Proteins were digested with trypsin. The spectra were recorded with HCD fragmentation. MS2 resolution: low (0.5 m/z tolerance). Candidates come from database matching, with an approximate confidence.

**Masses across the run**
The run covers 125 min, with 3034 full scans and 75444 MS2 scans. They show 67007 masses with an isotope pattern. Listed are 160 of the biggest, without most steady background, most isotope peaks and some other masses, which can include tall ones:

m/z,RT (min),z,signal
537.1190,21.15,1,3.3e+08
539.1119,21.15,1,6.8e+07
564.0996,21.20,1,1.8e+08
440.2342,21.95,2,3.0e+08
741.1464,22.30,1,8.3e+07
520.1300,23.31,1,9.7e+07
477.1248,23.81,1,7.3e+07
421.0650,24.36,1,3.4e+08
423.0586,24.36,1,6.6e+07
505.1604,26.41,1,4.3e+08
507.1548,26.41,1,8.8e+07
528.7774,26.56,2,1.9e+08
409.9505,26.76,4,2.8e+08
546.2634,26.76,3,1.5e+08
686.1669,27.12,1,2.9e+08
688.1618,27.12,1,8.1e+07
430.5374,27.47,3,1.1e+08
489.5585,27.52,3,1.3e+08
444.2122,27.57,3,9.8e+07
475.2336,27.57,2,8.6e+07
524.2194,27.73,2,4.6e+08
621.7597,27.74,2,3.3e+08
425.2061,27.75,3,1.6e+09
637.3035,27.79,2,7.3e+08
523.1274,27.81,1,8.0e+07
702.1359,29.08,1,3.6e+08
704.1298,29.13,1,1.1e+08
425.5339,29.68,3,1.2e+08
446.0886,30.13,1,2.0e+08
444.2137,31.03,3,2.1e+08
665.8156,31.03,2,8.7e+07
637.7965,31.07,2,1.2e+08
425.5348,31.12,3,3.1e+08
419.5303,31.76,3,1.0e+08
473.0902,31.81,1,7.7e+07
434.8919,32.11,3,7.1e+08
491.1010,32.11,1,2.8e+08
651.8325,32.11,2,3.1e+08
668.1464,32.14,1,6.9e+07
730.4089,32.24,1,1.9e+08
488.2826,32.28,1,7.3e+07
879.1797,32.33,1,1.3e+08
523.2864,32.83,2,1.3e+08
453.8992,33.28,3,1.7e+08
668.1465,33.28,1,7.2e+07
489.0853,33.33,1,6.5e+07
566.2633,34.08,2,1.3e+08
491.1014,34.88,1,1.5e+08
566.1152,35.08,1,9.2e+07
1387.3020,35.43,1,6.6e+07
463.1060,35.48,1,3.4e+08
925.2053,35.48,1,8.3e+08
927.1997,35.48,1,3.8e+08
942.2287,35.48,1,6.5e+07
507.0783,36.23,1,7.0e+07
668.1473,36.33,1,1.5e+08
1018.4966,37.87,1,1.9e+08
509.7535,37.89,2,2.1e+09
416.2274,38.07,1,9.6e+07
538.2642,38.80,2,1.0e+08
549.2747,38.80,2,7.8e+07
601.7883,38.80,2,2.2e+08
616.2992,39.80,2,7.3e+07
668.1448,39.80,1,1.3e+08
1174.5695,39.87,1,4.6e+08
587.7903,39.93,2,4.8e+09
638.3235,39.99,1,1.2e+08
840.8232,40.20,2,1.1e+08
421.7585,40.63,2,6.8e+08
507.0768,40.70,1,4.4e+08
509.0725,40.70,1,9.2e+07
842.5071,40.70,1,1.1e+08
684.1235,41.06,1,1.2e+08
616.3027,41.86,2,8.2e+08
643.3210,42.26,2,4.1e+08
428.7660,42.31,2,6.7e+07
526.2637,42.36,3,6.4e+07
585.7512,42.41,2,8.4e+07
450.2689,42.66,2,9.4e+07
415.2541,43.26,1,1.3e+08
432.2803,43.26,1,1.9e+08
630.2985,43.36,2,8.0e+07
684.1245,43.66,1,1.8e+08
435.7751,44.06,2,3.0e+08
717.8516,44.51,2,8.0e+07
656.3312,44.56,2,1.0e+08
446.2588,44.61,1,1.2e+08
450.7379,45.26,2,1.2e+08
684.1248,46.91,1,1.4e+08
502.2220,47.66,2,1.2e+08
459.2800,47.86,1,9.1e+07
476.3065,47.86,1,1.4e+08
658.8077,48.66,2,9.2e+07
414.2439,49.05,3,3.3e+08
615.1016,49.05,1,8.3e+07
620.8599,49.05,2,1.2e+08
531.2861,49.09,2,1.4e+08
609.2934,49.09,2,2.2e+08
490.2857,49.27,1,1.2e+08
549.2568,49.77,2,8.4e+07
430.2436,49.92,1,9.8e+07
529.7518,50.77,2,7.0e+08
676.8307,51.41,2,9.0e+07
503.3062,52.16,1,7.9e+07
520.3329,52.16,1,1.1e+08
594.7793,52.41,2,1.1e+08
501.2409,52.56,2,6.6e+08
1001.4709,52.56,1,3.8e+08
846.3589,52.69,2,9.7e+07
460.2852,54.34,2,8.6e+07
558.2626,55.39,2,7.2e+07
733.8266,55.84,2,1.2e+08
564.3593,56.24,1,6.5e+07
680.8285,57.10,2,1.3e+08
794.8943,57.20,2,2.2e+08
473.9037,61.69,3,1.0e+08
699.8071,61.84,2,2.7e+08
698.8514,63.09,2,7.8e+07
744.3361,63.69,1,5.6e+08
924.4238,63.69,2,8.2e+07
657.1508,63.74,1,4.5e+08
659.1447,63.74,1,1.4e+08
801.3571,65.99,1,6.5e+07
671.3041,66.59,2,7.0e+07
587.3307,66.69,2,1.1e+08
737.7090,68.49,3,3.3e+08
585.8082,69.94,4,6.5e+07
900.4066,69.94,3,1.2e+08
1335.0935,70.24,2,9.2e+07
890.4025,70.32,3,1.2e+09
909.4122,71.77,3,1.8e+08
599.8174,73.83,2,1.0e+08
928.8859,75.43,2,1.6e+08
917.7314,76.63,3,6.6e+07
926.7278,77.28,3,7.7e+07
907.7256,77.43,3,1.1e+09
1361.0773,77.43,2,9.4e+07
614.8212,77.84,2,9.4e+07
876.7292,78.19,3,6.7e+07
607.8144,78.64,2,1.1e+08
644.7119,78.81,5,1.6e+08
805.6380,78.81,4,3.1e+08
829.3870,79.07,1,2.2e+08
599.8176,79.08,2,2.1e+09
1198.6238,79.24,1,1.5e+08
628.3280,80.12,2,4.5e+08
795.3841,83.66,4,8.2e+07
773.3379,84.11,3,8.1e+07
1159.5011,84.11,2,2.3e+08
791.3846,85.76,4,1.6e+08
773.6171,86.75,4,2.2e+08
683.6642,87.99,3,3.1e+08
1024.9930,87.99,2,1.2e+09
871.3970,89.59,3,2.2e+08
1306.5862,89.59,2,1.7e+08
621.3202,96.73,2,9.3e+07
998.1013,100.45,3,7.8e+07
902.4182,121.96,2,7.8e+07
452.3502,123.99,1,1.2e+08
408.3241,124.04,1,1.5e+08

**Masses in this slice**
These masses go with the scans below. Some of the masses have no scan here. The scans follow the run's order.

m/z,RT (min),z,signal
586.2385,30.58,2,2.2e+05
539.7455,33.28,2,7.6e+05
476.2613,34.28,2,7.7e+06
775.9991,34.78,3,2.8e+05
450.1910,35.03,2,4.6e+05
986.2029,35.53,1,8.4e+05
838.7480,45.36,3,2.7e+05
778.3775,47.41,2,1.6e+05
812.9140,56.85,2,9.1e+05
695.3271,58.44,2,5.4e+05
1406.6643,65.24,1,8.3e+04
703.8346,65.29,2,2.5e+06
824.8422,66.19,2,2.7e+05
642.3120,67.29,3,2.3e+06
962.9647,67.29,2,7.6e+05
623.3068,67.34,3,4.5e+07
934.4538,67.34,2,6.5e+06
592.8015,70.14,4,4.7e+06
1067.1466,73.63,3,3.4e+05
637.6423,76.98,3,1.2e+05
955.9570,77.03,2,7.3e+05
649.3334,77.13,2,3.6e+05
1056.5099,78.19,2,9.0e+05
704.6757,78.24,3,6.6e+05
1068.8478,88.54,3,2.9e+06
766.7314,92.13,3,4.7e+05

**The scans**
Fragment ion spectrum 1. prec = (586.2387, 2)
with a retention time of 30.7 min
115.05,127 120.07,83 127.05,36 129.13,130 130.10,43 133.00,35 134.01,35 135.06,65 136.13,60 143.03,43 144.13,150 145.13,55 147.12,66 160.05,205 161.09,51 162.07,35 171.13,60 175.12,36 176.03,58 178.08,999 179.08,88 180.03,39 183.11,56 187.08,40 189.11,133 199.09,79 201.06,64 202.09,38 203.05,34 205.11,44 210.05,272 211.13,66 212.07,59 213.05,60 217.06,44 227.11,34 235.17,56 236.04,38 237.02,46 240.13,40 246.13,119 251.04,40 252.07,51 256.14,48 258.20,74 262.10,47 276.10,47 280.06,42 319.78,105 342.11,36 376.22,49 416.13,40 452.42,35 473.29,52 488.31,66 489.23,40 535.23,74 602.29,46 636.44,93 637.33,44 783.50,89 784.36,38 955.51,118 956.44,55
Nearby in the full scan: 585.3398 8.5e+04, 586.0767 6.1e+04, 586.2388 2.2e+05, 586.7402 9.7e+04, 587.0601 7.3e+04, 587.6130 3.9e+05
Peptide call: DTGDFTC(+57.02)EAR, 90%
Assigned peaks: 120.07 [Imm-F] | 175.12 [y1] | 189.11 [a2] | 199.09 [b2-H2O] | 217.06 [b2] | 246.13 [y2 or a3] | 256.14 [b3-H2O] | 535.23 [y4] | 636.44 [y5] | 783.50 [y6] | 784.36 [y6 isotope] | 955.51 [y8] | 956.44 [y8 isotope]

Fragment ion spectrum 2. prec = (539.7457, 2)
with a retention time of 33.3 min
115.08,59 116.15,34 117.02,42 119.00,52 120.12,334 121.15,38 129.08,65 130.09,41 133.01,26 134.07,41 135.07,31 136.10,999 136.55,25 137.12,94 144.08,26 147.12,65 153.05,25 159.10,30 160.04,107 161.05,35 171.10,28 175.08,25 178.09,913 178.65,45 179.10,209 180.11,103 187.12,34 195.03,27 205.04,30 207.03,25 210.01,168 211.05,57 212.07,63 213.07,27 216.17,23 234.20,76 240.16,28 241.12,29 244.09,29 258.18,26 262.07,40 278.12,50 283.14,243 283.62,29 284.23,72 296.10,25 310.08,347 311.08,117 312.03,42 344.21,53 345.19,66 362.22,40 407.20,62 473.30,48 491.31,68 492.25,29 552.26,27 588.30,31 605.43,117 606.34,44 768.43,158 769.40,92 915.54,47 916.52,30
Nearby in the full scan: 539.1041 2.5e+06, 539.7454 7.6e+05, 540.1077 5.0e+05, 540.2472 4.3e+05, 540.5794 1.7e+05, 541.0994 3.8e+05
Peptide call: YFYNEQSK, 99%
Assigned peaks: 120.12 [Imm-F] | 147.12 [y1] | 216.17 [y2-H2O] | 234.20 [y2] | 283.14 [a2] | 344.21 [y3-H2O] | 345.19 [y3-NH3] | 362.22 [y3] | 473.30 [y4-H2O] | 491.31 [y4] | 492.25 [y4 isotope] | 605.43 [y5] | 606.34 [y5 isotope] | 768.43 [y6] | 769.40 [y6 isotope]

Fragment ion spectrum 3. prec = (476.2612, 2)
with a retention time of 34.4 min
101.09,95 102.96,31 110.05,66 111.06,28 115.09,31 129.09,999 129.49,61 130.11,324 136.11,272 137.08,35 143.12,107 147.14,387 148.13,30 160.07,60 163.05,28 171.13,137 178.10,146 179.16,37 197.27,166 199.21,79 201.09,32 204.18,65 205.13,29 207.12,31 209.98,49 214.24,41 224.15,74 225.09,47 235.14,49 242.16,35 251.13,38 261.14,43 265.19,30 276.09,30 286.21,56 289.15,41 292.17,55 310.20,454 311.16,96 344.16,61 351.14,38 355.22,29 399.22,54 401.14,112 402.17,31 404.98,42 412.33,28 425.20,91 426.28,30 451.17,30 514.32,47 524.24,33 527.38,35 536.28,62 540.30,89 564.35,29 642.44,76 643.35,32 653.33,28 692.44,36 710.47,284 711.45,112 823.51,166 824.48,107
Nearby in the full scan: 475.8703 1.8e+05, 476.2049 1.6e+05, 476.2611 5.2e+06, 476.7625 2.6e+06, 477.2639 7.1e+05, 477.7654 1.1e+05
Peptide call: KLGLDDYK, 99%
Assigned peaks: 101.09 [a1] | 129.09 [y1-H2O] | 136.11 [Imm-Y] | 147.14 [y1] | 214.24 [a2] | 224.15 [b2-H2O] | 242.16 [b2] | 310.20 [y2] | 412.33 [b4] | 425.20 [y3] | 426.28 [y3 isotope] | 527.38 [b5] | 540.30 [y4] | 642.44 [b6] | 643.35 [b6 isotope] | 653.33 [y5] | 692.44 [y6-H2O] | 710.47 [y6] | 711.45 [y6 isotope] | 823.51 [y7] | 824.48 [y7 isotope]

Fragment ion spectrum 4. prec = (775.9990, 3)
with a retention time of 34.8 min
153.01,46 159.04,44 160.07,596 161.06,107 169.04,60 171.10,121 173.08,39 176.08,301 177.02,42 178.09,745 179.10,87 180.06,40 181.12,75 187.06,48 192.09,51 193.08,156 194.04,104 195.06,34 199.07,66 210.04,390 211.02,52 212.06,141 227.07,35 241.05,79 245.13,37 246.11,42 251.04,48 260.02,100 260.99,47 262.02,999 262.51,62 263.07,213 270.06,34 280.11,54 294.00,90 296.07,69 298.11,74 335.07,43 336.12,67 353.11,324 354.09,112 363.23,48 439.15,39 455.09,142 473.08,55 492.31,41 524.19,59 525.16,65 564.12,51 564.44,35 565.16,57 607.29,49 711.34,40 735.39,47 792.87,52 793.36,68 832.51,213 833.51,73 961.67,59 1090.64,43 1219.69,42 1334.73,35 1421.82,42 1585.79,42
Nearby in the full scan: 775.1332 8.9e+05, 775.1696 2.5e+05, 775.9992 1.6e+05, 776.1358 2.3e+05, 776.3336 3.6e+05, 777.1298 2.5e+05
Peptide call: EGEEPTVYSDEEEPKDESTR, 90%
Assigned peaks: 159.04 [a2] | 169.04 [b2-H2O] | 187.06 [b2] | 298.11 [b3-H2O] | 363.23 [y3] | 492.31 [y4] | 524.19 [b5-H2O] | 607.29 [y5] | 711.34 [y12++] | 735.39 [y6] | 792.87 [y13++] | 832.51 [y7] | 833.51 [y7 isotope] | 1219.69 [y10] | 1334.73 [y11]

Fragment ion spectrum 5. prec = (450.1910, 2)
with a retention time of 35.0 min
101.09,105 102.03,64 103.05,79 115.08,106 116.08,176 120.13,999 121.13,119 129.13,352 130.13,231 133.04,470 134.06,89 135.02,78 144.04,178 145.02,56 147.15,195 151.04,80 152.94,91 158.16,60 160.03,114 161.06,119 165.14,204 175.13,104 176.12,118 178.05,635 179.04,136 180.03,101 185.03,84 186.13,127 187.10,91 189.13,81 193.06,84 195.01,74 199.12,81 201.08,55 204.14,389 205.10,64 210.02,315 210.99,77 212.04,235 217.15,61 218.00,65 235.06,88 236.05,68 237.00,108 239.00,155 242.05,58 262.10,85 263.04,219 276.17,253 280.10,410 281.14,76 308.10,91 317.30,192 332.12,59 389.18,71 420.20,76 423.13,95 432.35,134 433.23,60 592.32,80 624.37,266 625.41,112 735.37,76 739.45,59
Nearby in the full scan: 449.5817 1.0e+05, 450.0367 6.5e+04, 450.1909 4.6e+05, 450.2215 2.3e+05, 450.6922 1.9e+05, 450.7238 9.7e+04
Peptide call: C(+57.02)FC(+57.02)DLGK, 99%
Assigned peaks: 120.13 [Imm-F] | 129.13 [y1-H2O] | 133.04 [a1] | 147.15 [y1] | 186.13 [y2-H2O] | 204.14 [y2] | 280.10 [a2] | 308.10 [b2] | 317.30 [y3] | 432.35 [y4] | 592.32 [y5] | 735.37 [b6-H2O] | 739.45 [y6]

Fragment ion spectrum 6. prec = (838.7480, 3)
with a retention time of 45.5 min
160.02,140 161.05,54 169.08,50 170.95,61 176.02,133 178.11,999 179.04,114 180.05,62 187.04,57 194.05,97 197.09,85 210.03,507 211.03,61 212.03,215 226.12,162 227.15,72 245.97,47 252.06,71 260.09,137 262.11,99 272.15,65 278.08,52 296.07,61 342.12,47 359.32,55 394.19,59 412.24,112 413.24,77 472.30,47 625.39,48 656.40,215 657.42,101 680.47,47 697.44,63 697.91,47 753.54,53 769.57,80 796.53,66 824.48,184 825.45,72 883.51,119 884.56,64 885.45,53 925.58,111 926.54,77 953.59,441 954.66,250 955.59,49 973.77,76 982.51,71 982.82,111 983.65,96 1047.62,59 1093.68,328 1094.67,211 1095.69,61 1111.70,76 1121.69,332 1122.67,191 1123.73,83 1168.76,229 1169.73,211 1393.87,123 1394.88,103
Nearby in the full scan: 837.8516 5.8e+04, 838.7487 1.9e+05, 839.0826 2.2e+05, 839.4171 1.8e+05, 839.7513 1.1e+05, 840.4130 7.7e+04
Peptide call: GRPQE(+57.02)AGAEPAPQGEVNLPAESPR, 40%; (+57.02)-GRPQEAGAEPAPQGEVNLPAESPR, 10%
Assigned peaks (first sequence): 272.15 [y2] | 359.32 [y3] | 625.39 [b5] | 656.40 [y6] | 657.42 [y6 isotope] | 697.44 [y13++] | 753.54 [b7] | 769.57 [y7] | 796.53 [a8] | 824.48 [b8] | 825.45 [b8 isotope] | 883.51 [y8] | 884.56 [y8 isotope] | 925.58 [a9] | 953.59 [b9] | 954.66 [b9 isotope] | 982.82 [y9] | 1111.70 [y10] | 1121.69 [b11] | 1122.67 [b11 isotope] | 1168.76 [y11] | 1169.73 [y11 isotope] | 1393.87 [y13] | 1394.88 [y13 isotope]

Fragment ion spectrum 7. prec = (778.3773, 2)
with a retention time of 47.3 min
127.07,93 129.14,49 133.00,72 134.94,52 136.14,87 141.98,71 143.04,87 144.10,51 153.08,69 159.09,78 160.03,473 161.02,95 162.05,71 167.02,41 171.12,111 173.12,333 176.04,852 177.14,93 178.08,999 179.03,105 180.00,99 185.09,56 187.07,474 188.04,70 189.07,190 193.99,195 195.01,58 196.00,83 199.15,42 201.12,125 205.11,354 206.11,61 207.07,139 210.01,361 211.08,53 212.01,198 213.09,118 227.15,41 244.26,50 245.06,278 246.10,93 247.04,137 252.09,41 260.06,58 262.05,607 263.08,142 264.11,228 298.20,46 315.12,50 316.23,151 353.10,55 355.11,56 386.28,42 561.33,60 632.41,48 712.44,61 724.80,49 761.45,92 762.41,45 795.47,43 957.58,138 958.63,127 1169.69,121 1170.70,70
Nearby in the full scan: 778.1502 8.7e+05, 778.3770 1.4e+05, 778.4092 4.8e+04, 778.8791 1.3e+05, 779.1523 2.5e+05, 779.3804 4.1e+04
Peptide call: TVDAPDPVEAGEEVK, 90%
Assigned peaks: 129.14 [y1-H2O] | 173.12 [a2] | 201.12 [b2] | 298.20 [b3-H2O] | 316.23 [b3] | 561.33 [y5] | 632.41 [y6] | 761.45 [y7] | 762.41 [y7 isotope] | 795.47 [b8] | 957.58 [y9] | 1169.69 [y11] | 1170.70 [y11 isotope]

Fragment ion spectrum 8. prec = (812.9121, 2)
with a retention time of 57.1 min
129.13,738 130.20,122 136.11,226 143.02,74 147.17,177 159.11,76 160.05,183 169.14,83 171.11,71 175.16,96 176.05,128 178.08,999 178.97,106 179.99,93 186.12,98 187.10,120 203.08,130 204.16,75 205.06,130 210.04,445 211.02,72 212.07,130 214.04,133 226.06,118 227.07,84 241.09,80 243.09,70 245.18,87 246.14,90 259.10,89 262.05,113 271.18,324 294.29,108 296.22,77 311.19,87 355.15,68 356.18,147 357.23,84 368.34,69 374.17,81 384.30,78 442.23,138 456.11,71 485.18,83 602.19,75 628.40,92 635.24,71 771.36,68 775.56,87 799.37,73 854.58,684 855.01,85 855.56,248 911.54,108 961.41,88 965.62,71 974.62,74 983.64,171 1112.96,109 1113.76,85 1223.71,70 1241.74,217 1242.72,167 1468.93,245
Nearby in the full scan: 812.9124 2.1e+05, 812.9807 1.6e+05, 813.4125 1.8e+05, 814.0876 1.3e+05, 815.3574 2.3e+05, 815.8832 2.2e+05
Peptide call: (+57.02)-VGGLEEEPESVGPLR, 70%
Assigned peaks: 129.13 [a1] | 175.16 [y1] | 186.12 [a2] | 214.04 [b2] | 243.09 [a3] | 271.18 [b3] | 368.34 [y3-NH3] | 384.30 [b4] | 442.23 [y4] | 628.40 [y6] | 771.36 [b7] | 854.58 [y8] | 965.62 [y9-H2O] | 983.64 [y9] | 1223.71 [y11-H2O] | 1241.74 [y11] | 1242.72 [y11 isotope] | 1468.93 [y14]

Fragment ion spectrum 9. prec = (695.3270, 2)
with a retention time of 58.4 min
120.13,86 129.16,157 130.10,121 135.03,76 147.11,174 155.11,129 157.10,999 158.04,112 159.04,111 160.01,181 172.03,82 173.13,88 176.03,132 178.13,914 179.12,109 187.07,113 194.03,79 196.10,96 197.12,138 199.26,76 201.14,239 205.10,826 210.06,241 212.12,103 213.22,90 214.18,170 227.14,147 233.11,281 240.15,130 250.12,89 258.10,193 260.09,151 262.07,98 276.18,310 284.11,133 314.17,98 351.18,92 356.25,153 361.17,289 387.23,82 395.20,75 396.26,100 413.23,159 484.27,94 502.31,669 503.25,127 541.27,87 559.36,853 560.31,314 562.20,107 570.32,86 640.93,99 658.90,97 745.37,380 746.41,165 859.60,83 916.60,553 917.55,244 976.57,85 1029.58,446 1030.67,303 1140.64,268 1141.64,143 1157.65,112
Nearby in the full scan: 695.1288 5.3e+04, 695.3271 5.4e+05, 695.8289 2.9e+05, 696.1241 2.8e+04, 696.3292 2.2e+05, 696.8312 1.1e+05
Peptide call: TMQLGNWGPEEK, 99%
Assigned peaks: 129.16 [y1-H2O] | 147.11 [y1] | 205.10 [a2] | 233.11 [b2] | 276.18 [y2] | 361.17 [b3] | 387.23 [y3-H2O] | 484.27 [y4-H2O] | 502.31 [y4] | 541.27 [y5-H2O] | 559.36 [y5] | 560.31 [y5 isotope] | 745.37 [y6] | 746.41 [y6 isotope] | 916.60 [y8] | 917.55 [y8 isotope] | 1029.58 [y9] | 1030.67 [y9 isotope] | 1157.65 [y10]

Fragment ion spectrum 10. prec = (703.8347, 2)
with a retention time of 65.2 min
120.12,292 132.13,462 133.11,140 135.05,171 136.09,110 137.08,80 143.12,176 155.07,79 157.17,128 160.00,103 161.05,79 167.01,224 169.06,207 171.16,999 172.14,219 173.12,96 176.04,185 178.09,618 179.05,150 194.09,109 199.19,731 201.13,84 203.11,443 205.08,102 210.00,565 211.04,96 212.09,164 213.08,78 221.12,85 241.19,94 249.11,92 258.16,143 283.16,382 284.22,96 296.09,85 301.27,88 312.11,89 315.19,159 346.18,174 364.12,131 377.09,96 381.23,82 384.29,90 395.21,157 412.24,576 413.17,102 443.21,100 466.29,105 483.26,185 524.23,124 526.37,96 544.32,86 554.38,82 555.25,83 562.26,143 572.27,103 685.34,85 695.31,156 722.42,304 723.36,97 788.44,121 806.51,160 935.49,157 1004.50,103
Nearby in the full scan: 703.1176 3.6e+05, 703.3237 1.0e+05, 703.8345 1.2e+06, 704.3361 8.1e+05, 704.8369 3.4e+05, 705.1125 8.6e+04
Peptide call: VVFTDC(+57.02)PGQEAAL, 99%
Assigned peaks: 120.12 [Imm-F] | 132.13 [y1] | 171.16 [a2] | 199.19 [b2] | 203.11 [y2] | 346.18 [b3] | 544.32 [b5-H2O] | 562.26 [b5] | 685.34 [y7] | 722.42 [b6] | 723.36 [b6 isotope] | 1004.50 [b9]

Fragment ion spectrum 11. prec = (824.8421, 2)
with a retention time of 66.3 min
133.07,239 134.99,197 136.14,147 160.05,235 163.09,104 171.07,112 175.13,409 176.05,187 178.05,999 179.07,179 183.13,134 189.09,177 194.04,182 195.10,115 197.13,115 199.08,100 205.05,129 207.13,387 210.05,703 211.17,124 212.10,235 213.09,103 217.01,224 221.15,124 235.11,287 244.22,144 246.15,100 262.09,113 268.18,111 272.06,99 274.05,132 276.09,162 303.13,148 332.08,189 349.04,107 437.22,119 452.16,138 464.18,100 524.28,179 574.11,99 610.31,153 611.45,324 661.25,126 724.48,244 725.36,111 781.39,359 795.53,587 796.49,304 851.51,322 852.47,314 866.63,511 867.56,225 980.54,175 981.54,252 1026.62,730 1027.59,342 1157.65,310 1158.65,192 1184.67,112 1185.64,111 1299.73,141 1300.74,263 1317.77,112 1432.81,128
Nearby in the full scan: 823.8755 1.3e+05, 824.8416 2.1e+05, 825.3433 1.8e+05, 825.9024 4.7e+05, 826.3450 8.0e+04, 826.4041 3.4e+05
Peptide call: SEDC(+57.02)MC(+57.02)AALSSYVR, 99%
Assigned peaks: 136.14 [Imm-Y] | 175.13 [y1] | 189.09 [a2] | 199.08 [b2-H2O] | 332.08 [b3] | 437.22 [y3] | 464.18 [a4] | 524.28 [y4] | 611.45 [y5] | 724.48 [y6] | 725.36 [y6 isotope] | 781.39 [y13++] | 795.53 [y7] | 796.49 [y7 isotope] | 866.63 [y8] | 867.56 [y8 isotope] | 1026.62 [y9] | 1027.59 [y9 isotope] | 1157.65 [y10] | 1158.65 [y10 isotope] | 1317.77 [y11] | 1432.81 [y12]

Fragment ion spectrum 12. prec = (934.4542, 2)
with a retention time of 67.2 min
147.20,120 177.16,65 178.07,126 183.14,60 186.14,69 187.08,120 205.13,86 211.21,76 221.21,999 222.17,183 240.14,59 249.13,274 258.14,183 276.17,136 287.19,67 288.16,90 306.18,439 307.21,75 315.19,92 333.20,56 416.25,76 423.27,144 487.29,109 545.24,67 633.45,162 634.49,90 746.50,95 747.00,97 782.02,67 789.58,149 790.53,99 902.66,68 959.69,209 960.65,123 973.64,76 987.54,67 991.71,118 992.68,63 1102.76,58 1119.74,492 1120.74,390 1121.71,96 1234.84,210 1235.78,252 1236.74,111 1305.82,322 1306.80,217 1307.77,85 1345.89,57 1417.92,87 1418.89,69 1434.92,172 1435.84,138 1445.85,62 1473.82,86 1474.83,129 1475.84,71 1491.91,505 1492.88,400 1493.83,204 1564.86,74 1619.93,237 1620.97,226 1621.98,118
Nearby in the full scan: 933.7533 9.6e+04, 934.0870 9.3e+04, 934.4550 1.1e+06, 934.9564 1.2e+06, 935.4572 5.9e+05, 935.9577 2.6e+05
Peptide call: TFGAGEADC(+57.02)GLRPLFEK, 99%
Assigned peaks: 147.20 [y1] | 221.21 [a2] | 249.13 [b2] | 258.14 [y2-H2O] | 276.17 [y2] | 288.16 [b3-H2O] | 306.18 [b3] | 416.25 [b5-H2O] | 423.27 [y3] | 545.24 [b6-H2O] | 633.45 [y5] | 746.50 [y13++] | 782.02 [y14++] | 789.58 [y6] | 790.53 [y6 isotope] | 902.66 [y7] | 959.69 [y8] | 960.65 [y8 isotope] | 1102.76 [y9-NH3] | 1119.74 [y9] | 1120.74 [y9 isotope] | 1234.84 [y10] | 1235.78 [b12] | 1236.74 [b12 isotope] | 1305.82 [y11] | 1306.80 [y11 isotope] | 1417.92 [y12-NH3 or a14] | 1434.92 [y12] | 1435.84 [y12 isotope] | 1445.85 [b14] | 1473.82 [y13-H2O] | 1474.83 [y13-NH3] | 1475.84 [y13-NH3 isotope] | 1491.91 [y13] | 1492.88 [y13 isotope] | 1564.86 [a15] | 1619.93 [y15] | 1620.97 [y15 isotope]

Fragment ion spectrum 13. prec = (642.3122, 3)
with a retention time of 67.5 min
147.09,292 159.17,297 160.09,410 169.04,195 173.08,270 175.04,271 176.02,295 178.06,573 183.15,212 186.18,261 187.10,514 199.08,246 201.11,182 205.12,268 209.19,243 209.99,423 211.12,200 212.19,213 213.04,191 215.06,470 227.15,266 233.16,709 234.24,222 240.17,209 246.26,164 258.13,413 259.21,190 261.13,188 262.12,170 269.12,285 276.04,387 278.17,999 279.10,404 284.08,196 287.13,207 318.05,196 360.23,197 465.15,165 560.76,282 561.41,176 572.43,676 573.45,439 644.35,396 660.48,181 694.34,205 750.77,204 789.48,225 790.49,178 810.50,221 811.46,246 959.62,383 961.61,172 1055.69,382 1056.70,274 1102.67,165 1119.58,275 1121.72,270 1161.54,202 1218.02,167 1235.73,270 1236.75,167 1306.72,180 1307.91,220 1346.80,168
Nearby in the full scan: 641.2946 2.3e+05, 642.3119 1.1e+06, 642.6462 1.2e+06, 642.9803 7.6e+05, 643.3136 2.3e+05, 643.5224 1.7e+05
Against scan 12, this peptide measures about 57.02 Da heavier. Recurring here: that scan's y1, y2, y6, y8 and y9. Shifted by that mass, divided by the ion's charge: that scan's y14++ to 810.50 (y15++ here).
Peptide call: (+57.02)-TFGAGEADC(+57.02)GLRPLFEK, 85%
Assigned peaks: 147.09 [y1] | 159.17 [b1] | 212.19 [y3++] | 276.04 [y2] | 278.17 [a2] | 560.76 [y9++] | 789.48 [y6] | 810.50 [y15++] | 959.62 [y8] | 1119.58 [y9]

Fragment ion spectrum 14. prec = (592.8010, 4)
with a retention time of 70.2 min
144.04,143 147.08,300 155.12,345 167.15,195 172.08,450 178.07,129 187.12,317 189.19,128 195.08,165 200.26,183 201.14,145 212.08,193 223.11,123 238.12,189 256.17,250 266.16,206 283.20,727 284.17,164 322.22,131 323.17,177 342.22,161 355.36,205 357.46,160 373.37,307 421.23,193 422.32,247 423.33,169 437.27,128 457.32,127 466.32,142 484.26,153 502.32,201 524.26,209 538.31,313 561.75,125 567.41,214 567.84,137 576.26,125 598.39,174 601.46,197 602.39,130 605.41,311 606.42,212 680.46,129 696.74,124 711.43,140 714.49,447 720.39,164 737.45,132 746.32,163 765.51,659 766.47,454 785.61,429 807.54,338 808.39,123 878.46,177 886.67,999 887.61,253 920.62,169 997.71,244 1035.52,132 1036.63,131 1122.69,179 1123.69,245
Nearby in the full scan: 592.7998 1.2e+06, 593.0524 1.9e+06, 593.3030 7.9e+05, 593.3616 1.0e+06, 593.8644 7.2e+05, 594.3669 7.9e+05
Peptide call: (+57.02)-AVGHLDDLPGTLSDLSDLHAHK, 40%; AVGH(+57.02)LDDLPGTLSDLSDLHAHK, 30%
Assigned peaks (first sequence): 147.08 [y1] | 200.26 [a2] | 355.36 [y3] | 422.32 [b4] | 567.41 [b11++] | 605.41 [y5] | 714.49 [y20+++] | 720.39 [y6] | 746.32 [y14++] | 765.51 [b7] | 807.54 [y7] | 808.39 [y7 isotope] | 878.46 [b8] | 920.62 [y8] | 1035.52 [y9] | 1122.69 [y10]

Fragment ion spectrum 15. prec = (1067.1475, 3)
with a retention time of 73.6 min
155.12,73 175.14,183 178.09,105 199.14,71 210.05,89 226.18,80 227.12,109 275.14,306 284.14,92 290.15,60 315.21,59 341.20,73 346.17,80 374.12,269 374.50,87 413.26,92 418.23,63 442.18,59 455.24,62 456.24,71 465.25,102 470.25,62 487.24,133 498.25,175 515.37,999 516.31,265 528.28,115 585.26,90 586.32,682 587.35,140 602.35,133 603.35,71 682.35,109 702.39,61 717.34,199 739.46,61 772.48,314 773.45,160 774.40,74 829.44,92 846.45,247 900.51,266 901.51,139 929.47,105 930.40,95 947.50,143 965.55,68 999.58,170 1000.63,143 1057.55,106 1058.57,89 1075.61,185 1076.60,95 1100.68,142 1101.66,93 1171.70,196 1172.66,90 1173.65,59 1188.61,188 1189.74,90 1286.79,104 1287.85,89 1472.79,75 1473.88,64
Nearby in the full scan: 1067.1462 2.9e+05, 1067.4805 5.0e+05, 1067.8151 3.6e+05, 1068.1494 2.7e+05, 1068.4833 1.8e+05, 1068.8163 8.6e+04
Peptide call: (+57.02)-C(+57.02)GVLDDETQLAGGAGPEGEDATVQWAPQDR, 75%
Assigned peaks: 175.14 [y1] | 275.14 [b2] | 290.15 [y2] | 346.17 [a3] | 374.12 [b3] | 418.23 [y3] | 470.25 [b4-NH3] | 487.24 [b4] | 498.25 [y4-NH3] | 515.37 [y4] | 516.31 [y4 isotope] | 586.32 [y5] | 587.35 [y5 isotope] | 602.35 [b5] | 717.34 [b6] | 772.48 [y6] | 773.45 [y6 isotope] | 846.45 [b7] | 900.51 [y7] | 901.51 [y7 isotope] | 929.47 [b8-H2O] | 947.50 [b8] | 999.58 [y8] | 1057.55 [b9-H2O] | 1058.57 [b9-H2O isotope] | 1075.61 [b9] | 1076.60 [b9 isotope] | 1100.68 [y9] | 1101.66 [y9 isotope] | 1171.70 [y10] | 1172.66 [y10 isotope] | 1188.61 [b10] | 1189.74 [b10 isotope] | 1286.79 [y11] | 1287.85 [y11 isotope] | 1472.79 [y13] | 1473.88 [y13 isotope]

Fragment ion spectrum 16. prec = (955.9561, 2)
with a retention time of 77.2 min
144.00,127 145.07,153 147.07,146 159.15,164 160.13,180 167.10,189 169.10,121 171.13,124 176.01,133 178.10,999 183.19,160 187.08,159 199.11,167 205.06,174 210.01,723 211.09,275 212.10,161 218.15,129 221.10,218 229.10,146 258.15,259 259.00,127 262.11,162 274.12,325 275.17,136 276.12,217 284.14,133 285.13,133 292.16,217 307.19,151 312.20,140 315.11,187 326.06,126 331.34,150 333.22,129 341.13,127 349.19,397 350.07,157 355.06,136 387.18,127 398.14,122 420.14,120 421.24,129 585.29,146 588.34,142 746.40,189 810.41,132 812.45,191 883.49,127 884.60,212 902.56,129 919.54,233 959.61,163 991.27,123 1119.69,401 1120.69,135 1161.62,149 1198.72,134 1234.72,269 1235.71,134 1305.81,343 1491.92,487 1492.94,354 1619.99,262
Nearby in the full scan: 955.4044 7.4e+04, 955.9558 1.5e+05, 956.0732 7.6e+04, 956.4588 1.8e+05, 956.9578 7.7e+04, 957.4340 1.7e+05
Relative to scan 13, this peptide measures about 14.02 Da lighter. The peaks in common include that scan's y1, y2, y8 and y9. Shifted by that mass: that scan's b1 to 145.07.
Peptide call: (+43.01)-TFGAGEADC(+57.02)GLRPLFEK, 90%
Assigned peaks: 145.07 [b1] | 147.07 [y1] | 258.15 [y2-H2O] | 274.12 [b2-H2O] | 276.12 [y2] | 292.16 [b2] | 331.34 [b3-H2O] | 349.19 [b3] | 420.14 [b4] | 588.34 [b6-H2O] | 746.40 [y13++] | 902.56 [y7] | 959.61 [y8] | 1119.69 [y9] | 1120.69 [y9 isotope] | 1234.72 [y10] | 1235.71 [y10 isotope] | 1305.81 [y11] | 1491.92 [y13] | 1492.94 [y13 isotope] | 1619.99 [y15]

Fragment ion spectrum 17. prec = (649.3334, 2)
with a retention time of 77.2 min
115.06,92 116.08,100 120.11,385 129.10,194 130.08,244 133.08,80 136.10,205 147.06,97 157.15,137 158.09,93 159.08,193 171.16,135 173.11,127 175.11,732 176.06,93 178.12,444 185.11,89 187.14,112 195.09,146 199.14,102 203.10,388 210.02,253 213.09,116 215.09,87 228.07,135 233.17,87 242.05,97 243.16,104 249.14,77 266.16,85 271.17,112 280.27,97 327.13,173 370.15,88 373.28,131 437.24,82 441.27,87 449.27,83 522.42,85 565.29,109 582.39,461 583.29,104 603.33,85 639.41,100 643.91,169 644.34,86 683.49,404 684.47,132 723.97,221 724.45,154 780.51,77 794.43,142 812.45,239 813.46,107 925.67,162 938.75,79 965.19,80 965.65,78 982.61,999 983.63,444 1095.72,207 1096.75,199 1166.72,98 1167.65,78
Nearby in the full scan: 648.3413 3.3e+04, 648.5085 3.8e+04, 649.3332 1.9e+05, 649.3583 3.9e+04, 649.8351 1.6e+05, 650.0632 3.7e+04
Peptide call: MALGLETPYFR, 99%
Assigned peaks: 120.11 [Imm-F] | 136.10 [Imm-Y] | 157.15 [y1-H2O] | 175.11 [y1 or a2] | 185.11 [b2-H2O] | 203.10 [b2] | 373.28 [b4] | 565.29 [y4-NH3] | 582.39 [y4] | 583.29 [y4 isotope] | 683.49 [y5] | 684.47 [y5 isotope] | 794.43 [y6-H2O] | 812.45 [y6] | 925.67 [y7] | 965.65 [y8-NH3] | 982.61 [y8] | 983.63 [y8 isotope] | 1095.72 [y9] | 1166.72 [y10] | 1167.65 [y10 isotope]

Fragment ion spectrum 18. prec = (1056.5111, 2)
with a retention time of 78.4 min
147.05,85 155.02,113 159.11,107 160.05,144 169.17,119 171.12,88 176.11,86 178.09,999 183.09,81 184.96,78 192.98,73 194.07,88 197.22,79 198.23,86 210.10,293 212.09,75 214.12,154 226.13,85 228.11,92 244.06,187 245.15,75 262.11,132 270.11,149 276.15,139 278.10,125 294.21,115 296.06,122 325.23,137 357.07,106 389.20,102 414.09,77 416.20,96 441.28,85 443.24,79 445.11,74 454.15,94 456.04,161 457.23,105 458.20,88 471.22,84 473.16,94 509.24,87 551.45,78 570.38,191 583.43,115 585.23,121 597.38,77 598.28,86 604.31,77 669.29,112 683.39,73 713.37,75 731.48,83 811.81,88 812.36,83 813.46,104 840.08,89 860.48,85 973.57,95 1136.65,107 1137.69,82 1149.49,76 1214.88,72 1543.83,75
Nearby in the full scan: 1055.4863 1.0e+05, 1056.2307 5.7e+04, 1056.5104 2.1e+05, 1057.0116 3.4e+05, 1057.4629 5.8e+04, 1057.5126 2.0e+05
Peptide call: VNENLENYYLEVNELEK, 99%
Assigned peaks: 147.05 [y1] | 197.22 [b2-NH3] | 214.12 [b2] | 276.15 [y2] | 325.23 [b3-H2O] | 389.20 [y3] | 570.38 [b5] | 713.37 [y6-H2O] | 731.48 [y6] | 813.46 [b7] | 860.48 [y7] | 973.57 [y8] | 1136.65 [y9] | 1137.69 [y9 isotope]

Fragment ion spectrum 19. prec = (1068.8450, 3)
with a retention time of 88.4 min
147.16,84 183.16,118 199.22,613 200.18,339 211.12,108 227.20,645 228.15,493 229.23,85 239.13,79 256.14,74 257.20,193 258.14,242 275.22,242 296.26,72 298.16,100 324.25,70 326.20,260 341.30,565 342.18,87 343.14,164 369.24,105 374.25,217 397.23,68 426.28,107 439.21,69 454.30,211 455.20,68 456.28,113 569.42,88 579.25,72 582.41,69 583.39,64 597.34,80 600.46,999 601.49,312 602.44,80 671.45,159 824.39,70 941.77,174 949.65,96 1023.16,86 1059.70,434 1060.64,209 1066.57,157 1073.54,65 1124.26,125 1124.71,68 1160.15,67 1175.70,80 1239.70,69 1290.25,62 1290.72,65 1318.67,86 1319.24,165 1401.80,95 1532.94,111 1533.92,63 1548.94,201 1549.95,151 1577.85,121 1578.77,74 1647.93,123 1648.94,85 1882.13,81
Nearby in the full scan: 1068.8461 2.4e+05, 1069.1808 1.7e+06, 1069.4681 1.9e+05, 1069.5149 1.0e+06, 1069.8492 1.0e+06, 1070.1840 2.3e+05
Peptide call: LLNLDGTC(+57.02)ADSYSFVFARDPSGFAPEVQK, 99%
Assigned peaks: 147.16 [y1] | 199.22 [a2] | 227.20 [b2] | 257.20 [y2-H2O] | 258.14 [y2-NH3] | 275.22 [y2] | 324.25 [b3-NH3] | 341.30 [b3] | 374.25 [y3] | 454.30 [b4] | 455.20 [b4 isotope] | 569.42 [b5] | 582.41 [y5-H2O] | 600.46 [y5] | 601.49 [y5 isotope] | 671.45 [y6] | 824.39 [y15++] | 941.77 [y17++] | 1023.16 [y18++] | 1059.70 [y10] | 1060.64 [y10 isotope] | 1066.57 [y19++] | 1124.26 [y20++] | 1239.70 [y22++] | 1290.25 [y23++] | 1318.67 [y24++] | 1401.80 [y13] | 1548.94 [y14] | 1549.95 [y14 isotope] | 1647.93 [y15] | 1648.94 [y15 isotope] | 1882.13 [y17]

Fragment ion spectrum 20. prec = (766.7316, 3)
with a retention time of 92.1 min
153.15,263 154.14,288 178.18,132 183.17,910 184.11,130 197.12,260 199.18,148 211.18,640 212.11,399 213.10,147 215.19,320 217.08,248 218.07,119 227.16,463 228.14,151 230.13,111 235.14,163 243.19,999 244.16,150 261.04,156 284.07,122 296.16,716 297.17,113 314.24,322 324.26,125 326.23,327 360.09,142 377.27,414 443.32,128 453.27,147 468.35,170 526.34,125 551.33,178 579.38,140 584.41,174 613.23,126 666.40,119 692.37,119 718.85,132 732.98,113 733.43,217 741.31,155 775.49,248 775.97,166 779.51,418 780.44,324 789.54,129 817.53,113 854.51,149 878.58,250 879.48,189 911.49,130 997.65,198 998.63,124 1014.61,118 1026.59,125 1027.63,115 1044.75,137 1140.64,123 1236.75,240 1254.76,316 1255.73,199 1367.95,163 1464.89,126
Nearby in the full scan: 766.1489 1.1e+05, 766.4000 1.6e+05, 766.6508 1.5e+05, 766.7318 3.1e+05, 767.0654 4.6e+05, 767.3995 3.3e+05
Peptide call: IELSDYIHPVC(+57.02)LPDKQTAAK, 25%
Assigned peaks: 215.19 [a2] | 243.19 [b2] | 443.32 [b4] | 584.41 [b10++] | 732.98 [y13++] | 789.54 [y14++] | 1464.89 [y13]

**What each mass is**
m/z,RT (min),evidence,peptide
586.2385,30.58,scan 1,DTGDFTC(+57.02)EAR
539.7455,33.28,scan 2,YFYNEQSK
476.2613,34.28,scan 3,KLGLDDYK
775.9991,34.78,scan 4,EGEEPTVYSDEEEPKDESTR
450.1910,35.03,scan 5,C(+57.02)FC(+57.02)DLGK
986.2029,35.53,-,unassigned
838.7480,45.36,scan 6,GRPQE(+57.02)AGAEPAPQGEVNLPAESPR (only a guess)
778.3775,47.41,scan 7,TVDAPDPVEAGEEVK
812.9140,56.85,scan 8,(+57.02)-VGGLEEEPESVGPLR (uncertain)
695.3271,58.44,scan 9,TMQLGNWGPEEK
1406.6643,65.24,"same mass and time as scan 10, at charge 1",VVFTDC(+57.02)PGQEAAL
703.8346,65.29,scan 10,VVFTDC(+57.02)PGQEAAL
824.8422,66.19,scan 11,SEDC(+57.02)MC(+57.02)AALSSYVR
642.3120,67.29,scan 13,(+57.02)-TFGAGEADC(+57.02)GLRPLFEK
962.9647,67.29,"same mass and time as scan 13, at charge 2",(+57.02)-TFGAGEADC(+57.02)GLRPLFEK
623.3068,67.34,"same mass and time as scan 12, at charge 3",TFGAGEADC(+57.02)GLRPLFEK
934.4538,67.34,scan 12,TFGAGEADC(+57.02)GLRPLFEK
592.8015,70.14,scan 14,(+57.02)-AVGHLDDLPGTLSDLSDLHAHK (only a guess)
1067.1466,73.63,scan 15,(+57.02)-C(+57.02)GVLDDETQLAGGAGPEGEDATVQWAPQDR (uncertain)
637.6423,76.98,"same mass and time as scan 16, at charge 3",(+43.01)-TFGAGEADC(+57.02)GLRPLFEK
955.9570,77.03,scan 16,(+43.01)-TFGAGEADC(+57.02)GLRPLFEK
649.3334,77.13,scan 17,MALGLETPYFR
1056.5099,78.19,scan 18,VNENLENYYLEVNELEK
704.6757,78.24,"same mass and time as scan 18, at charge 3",VNENLENYYLEVNELEK
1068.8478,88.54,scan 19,LLNLDGTC(+57.02)ADSYSFVFARDPSGFAPEVQK
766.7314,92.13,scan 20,IELSDYIHPVC(+57.02)LPDKQTAAK (only a guess)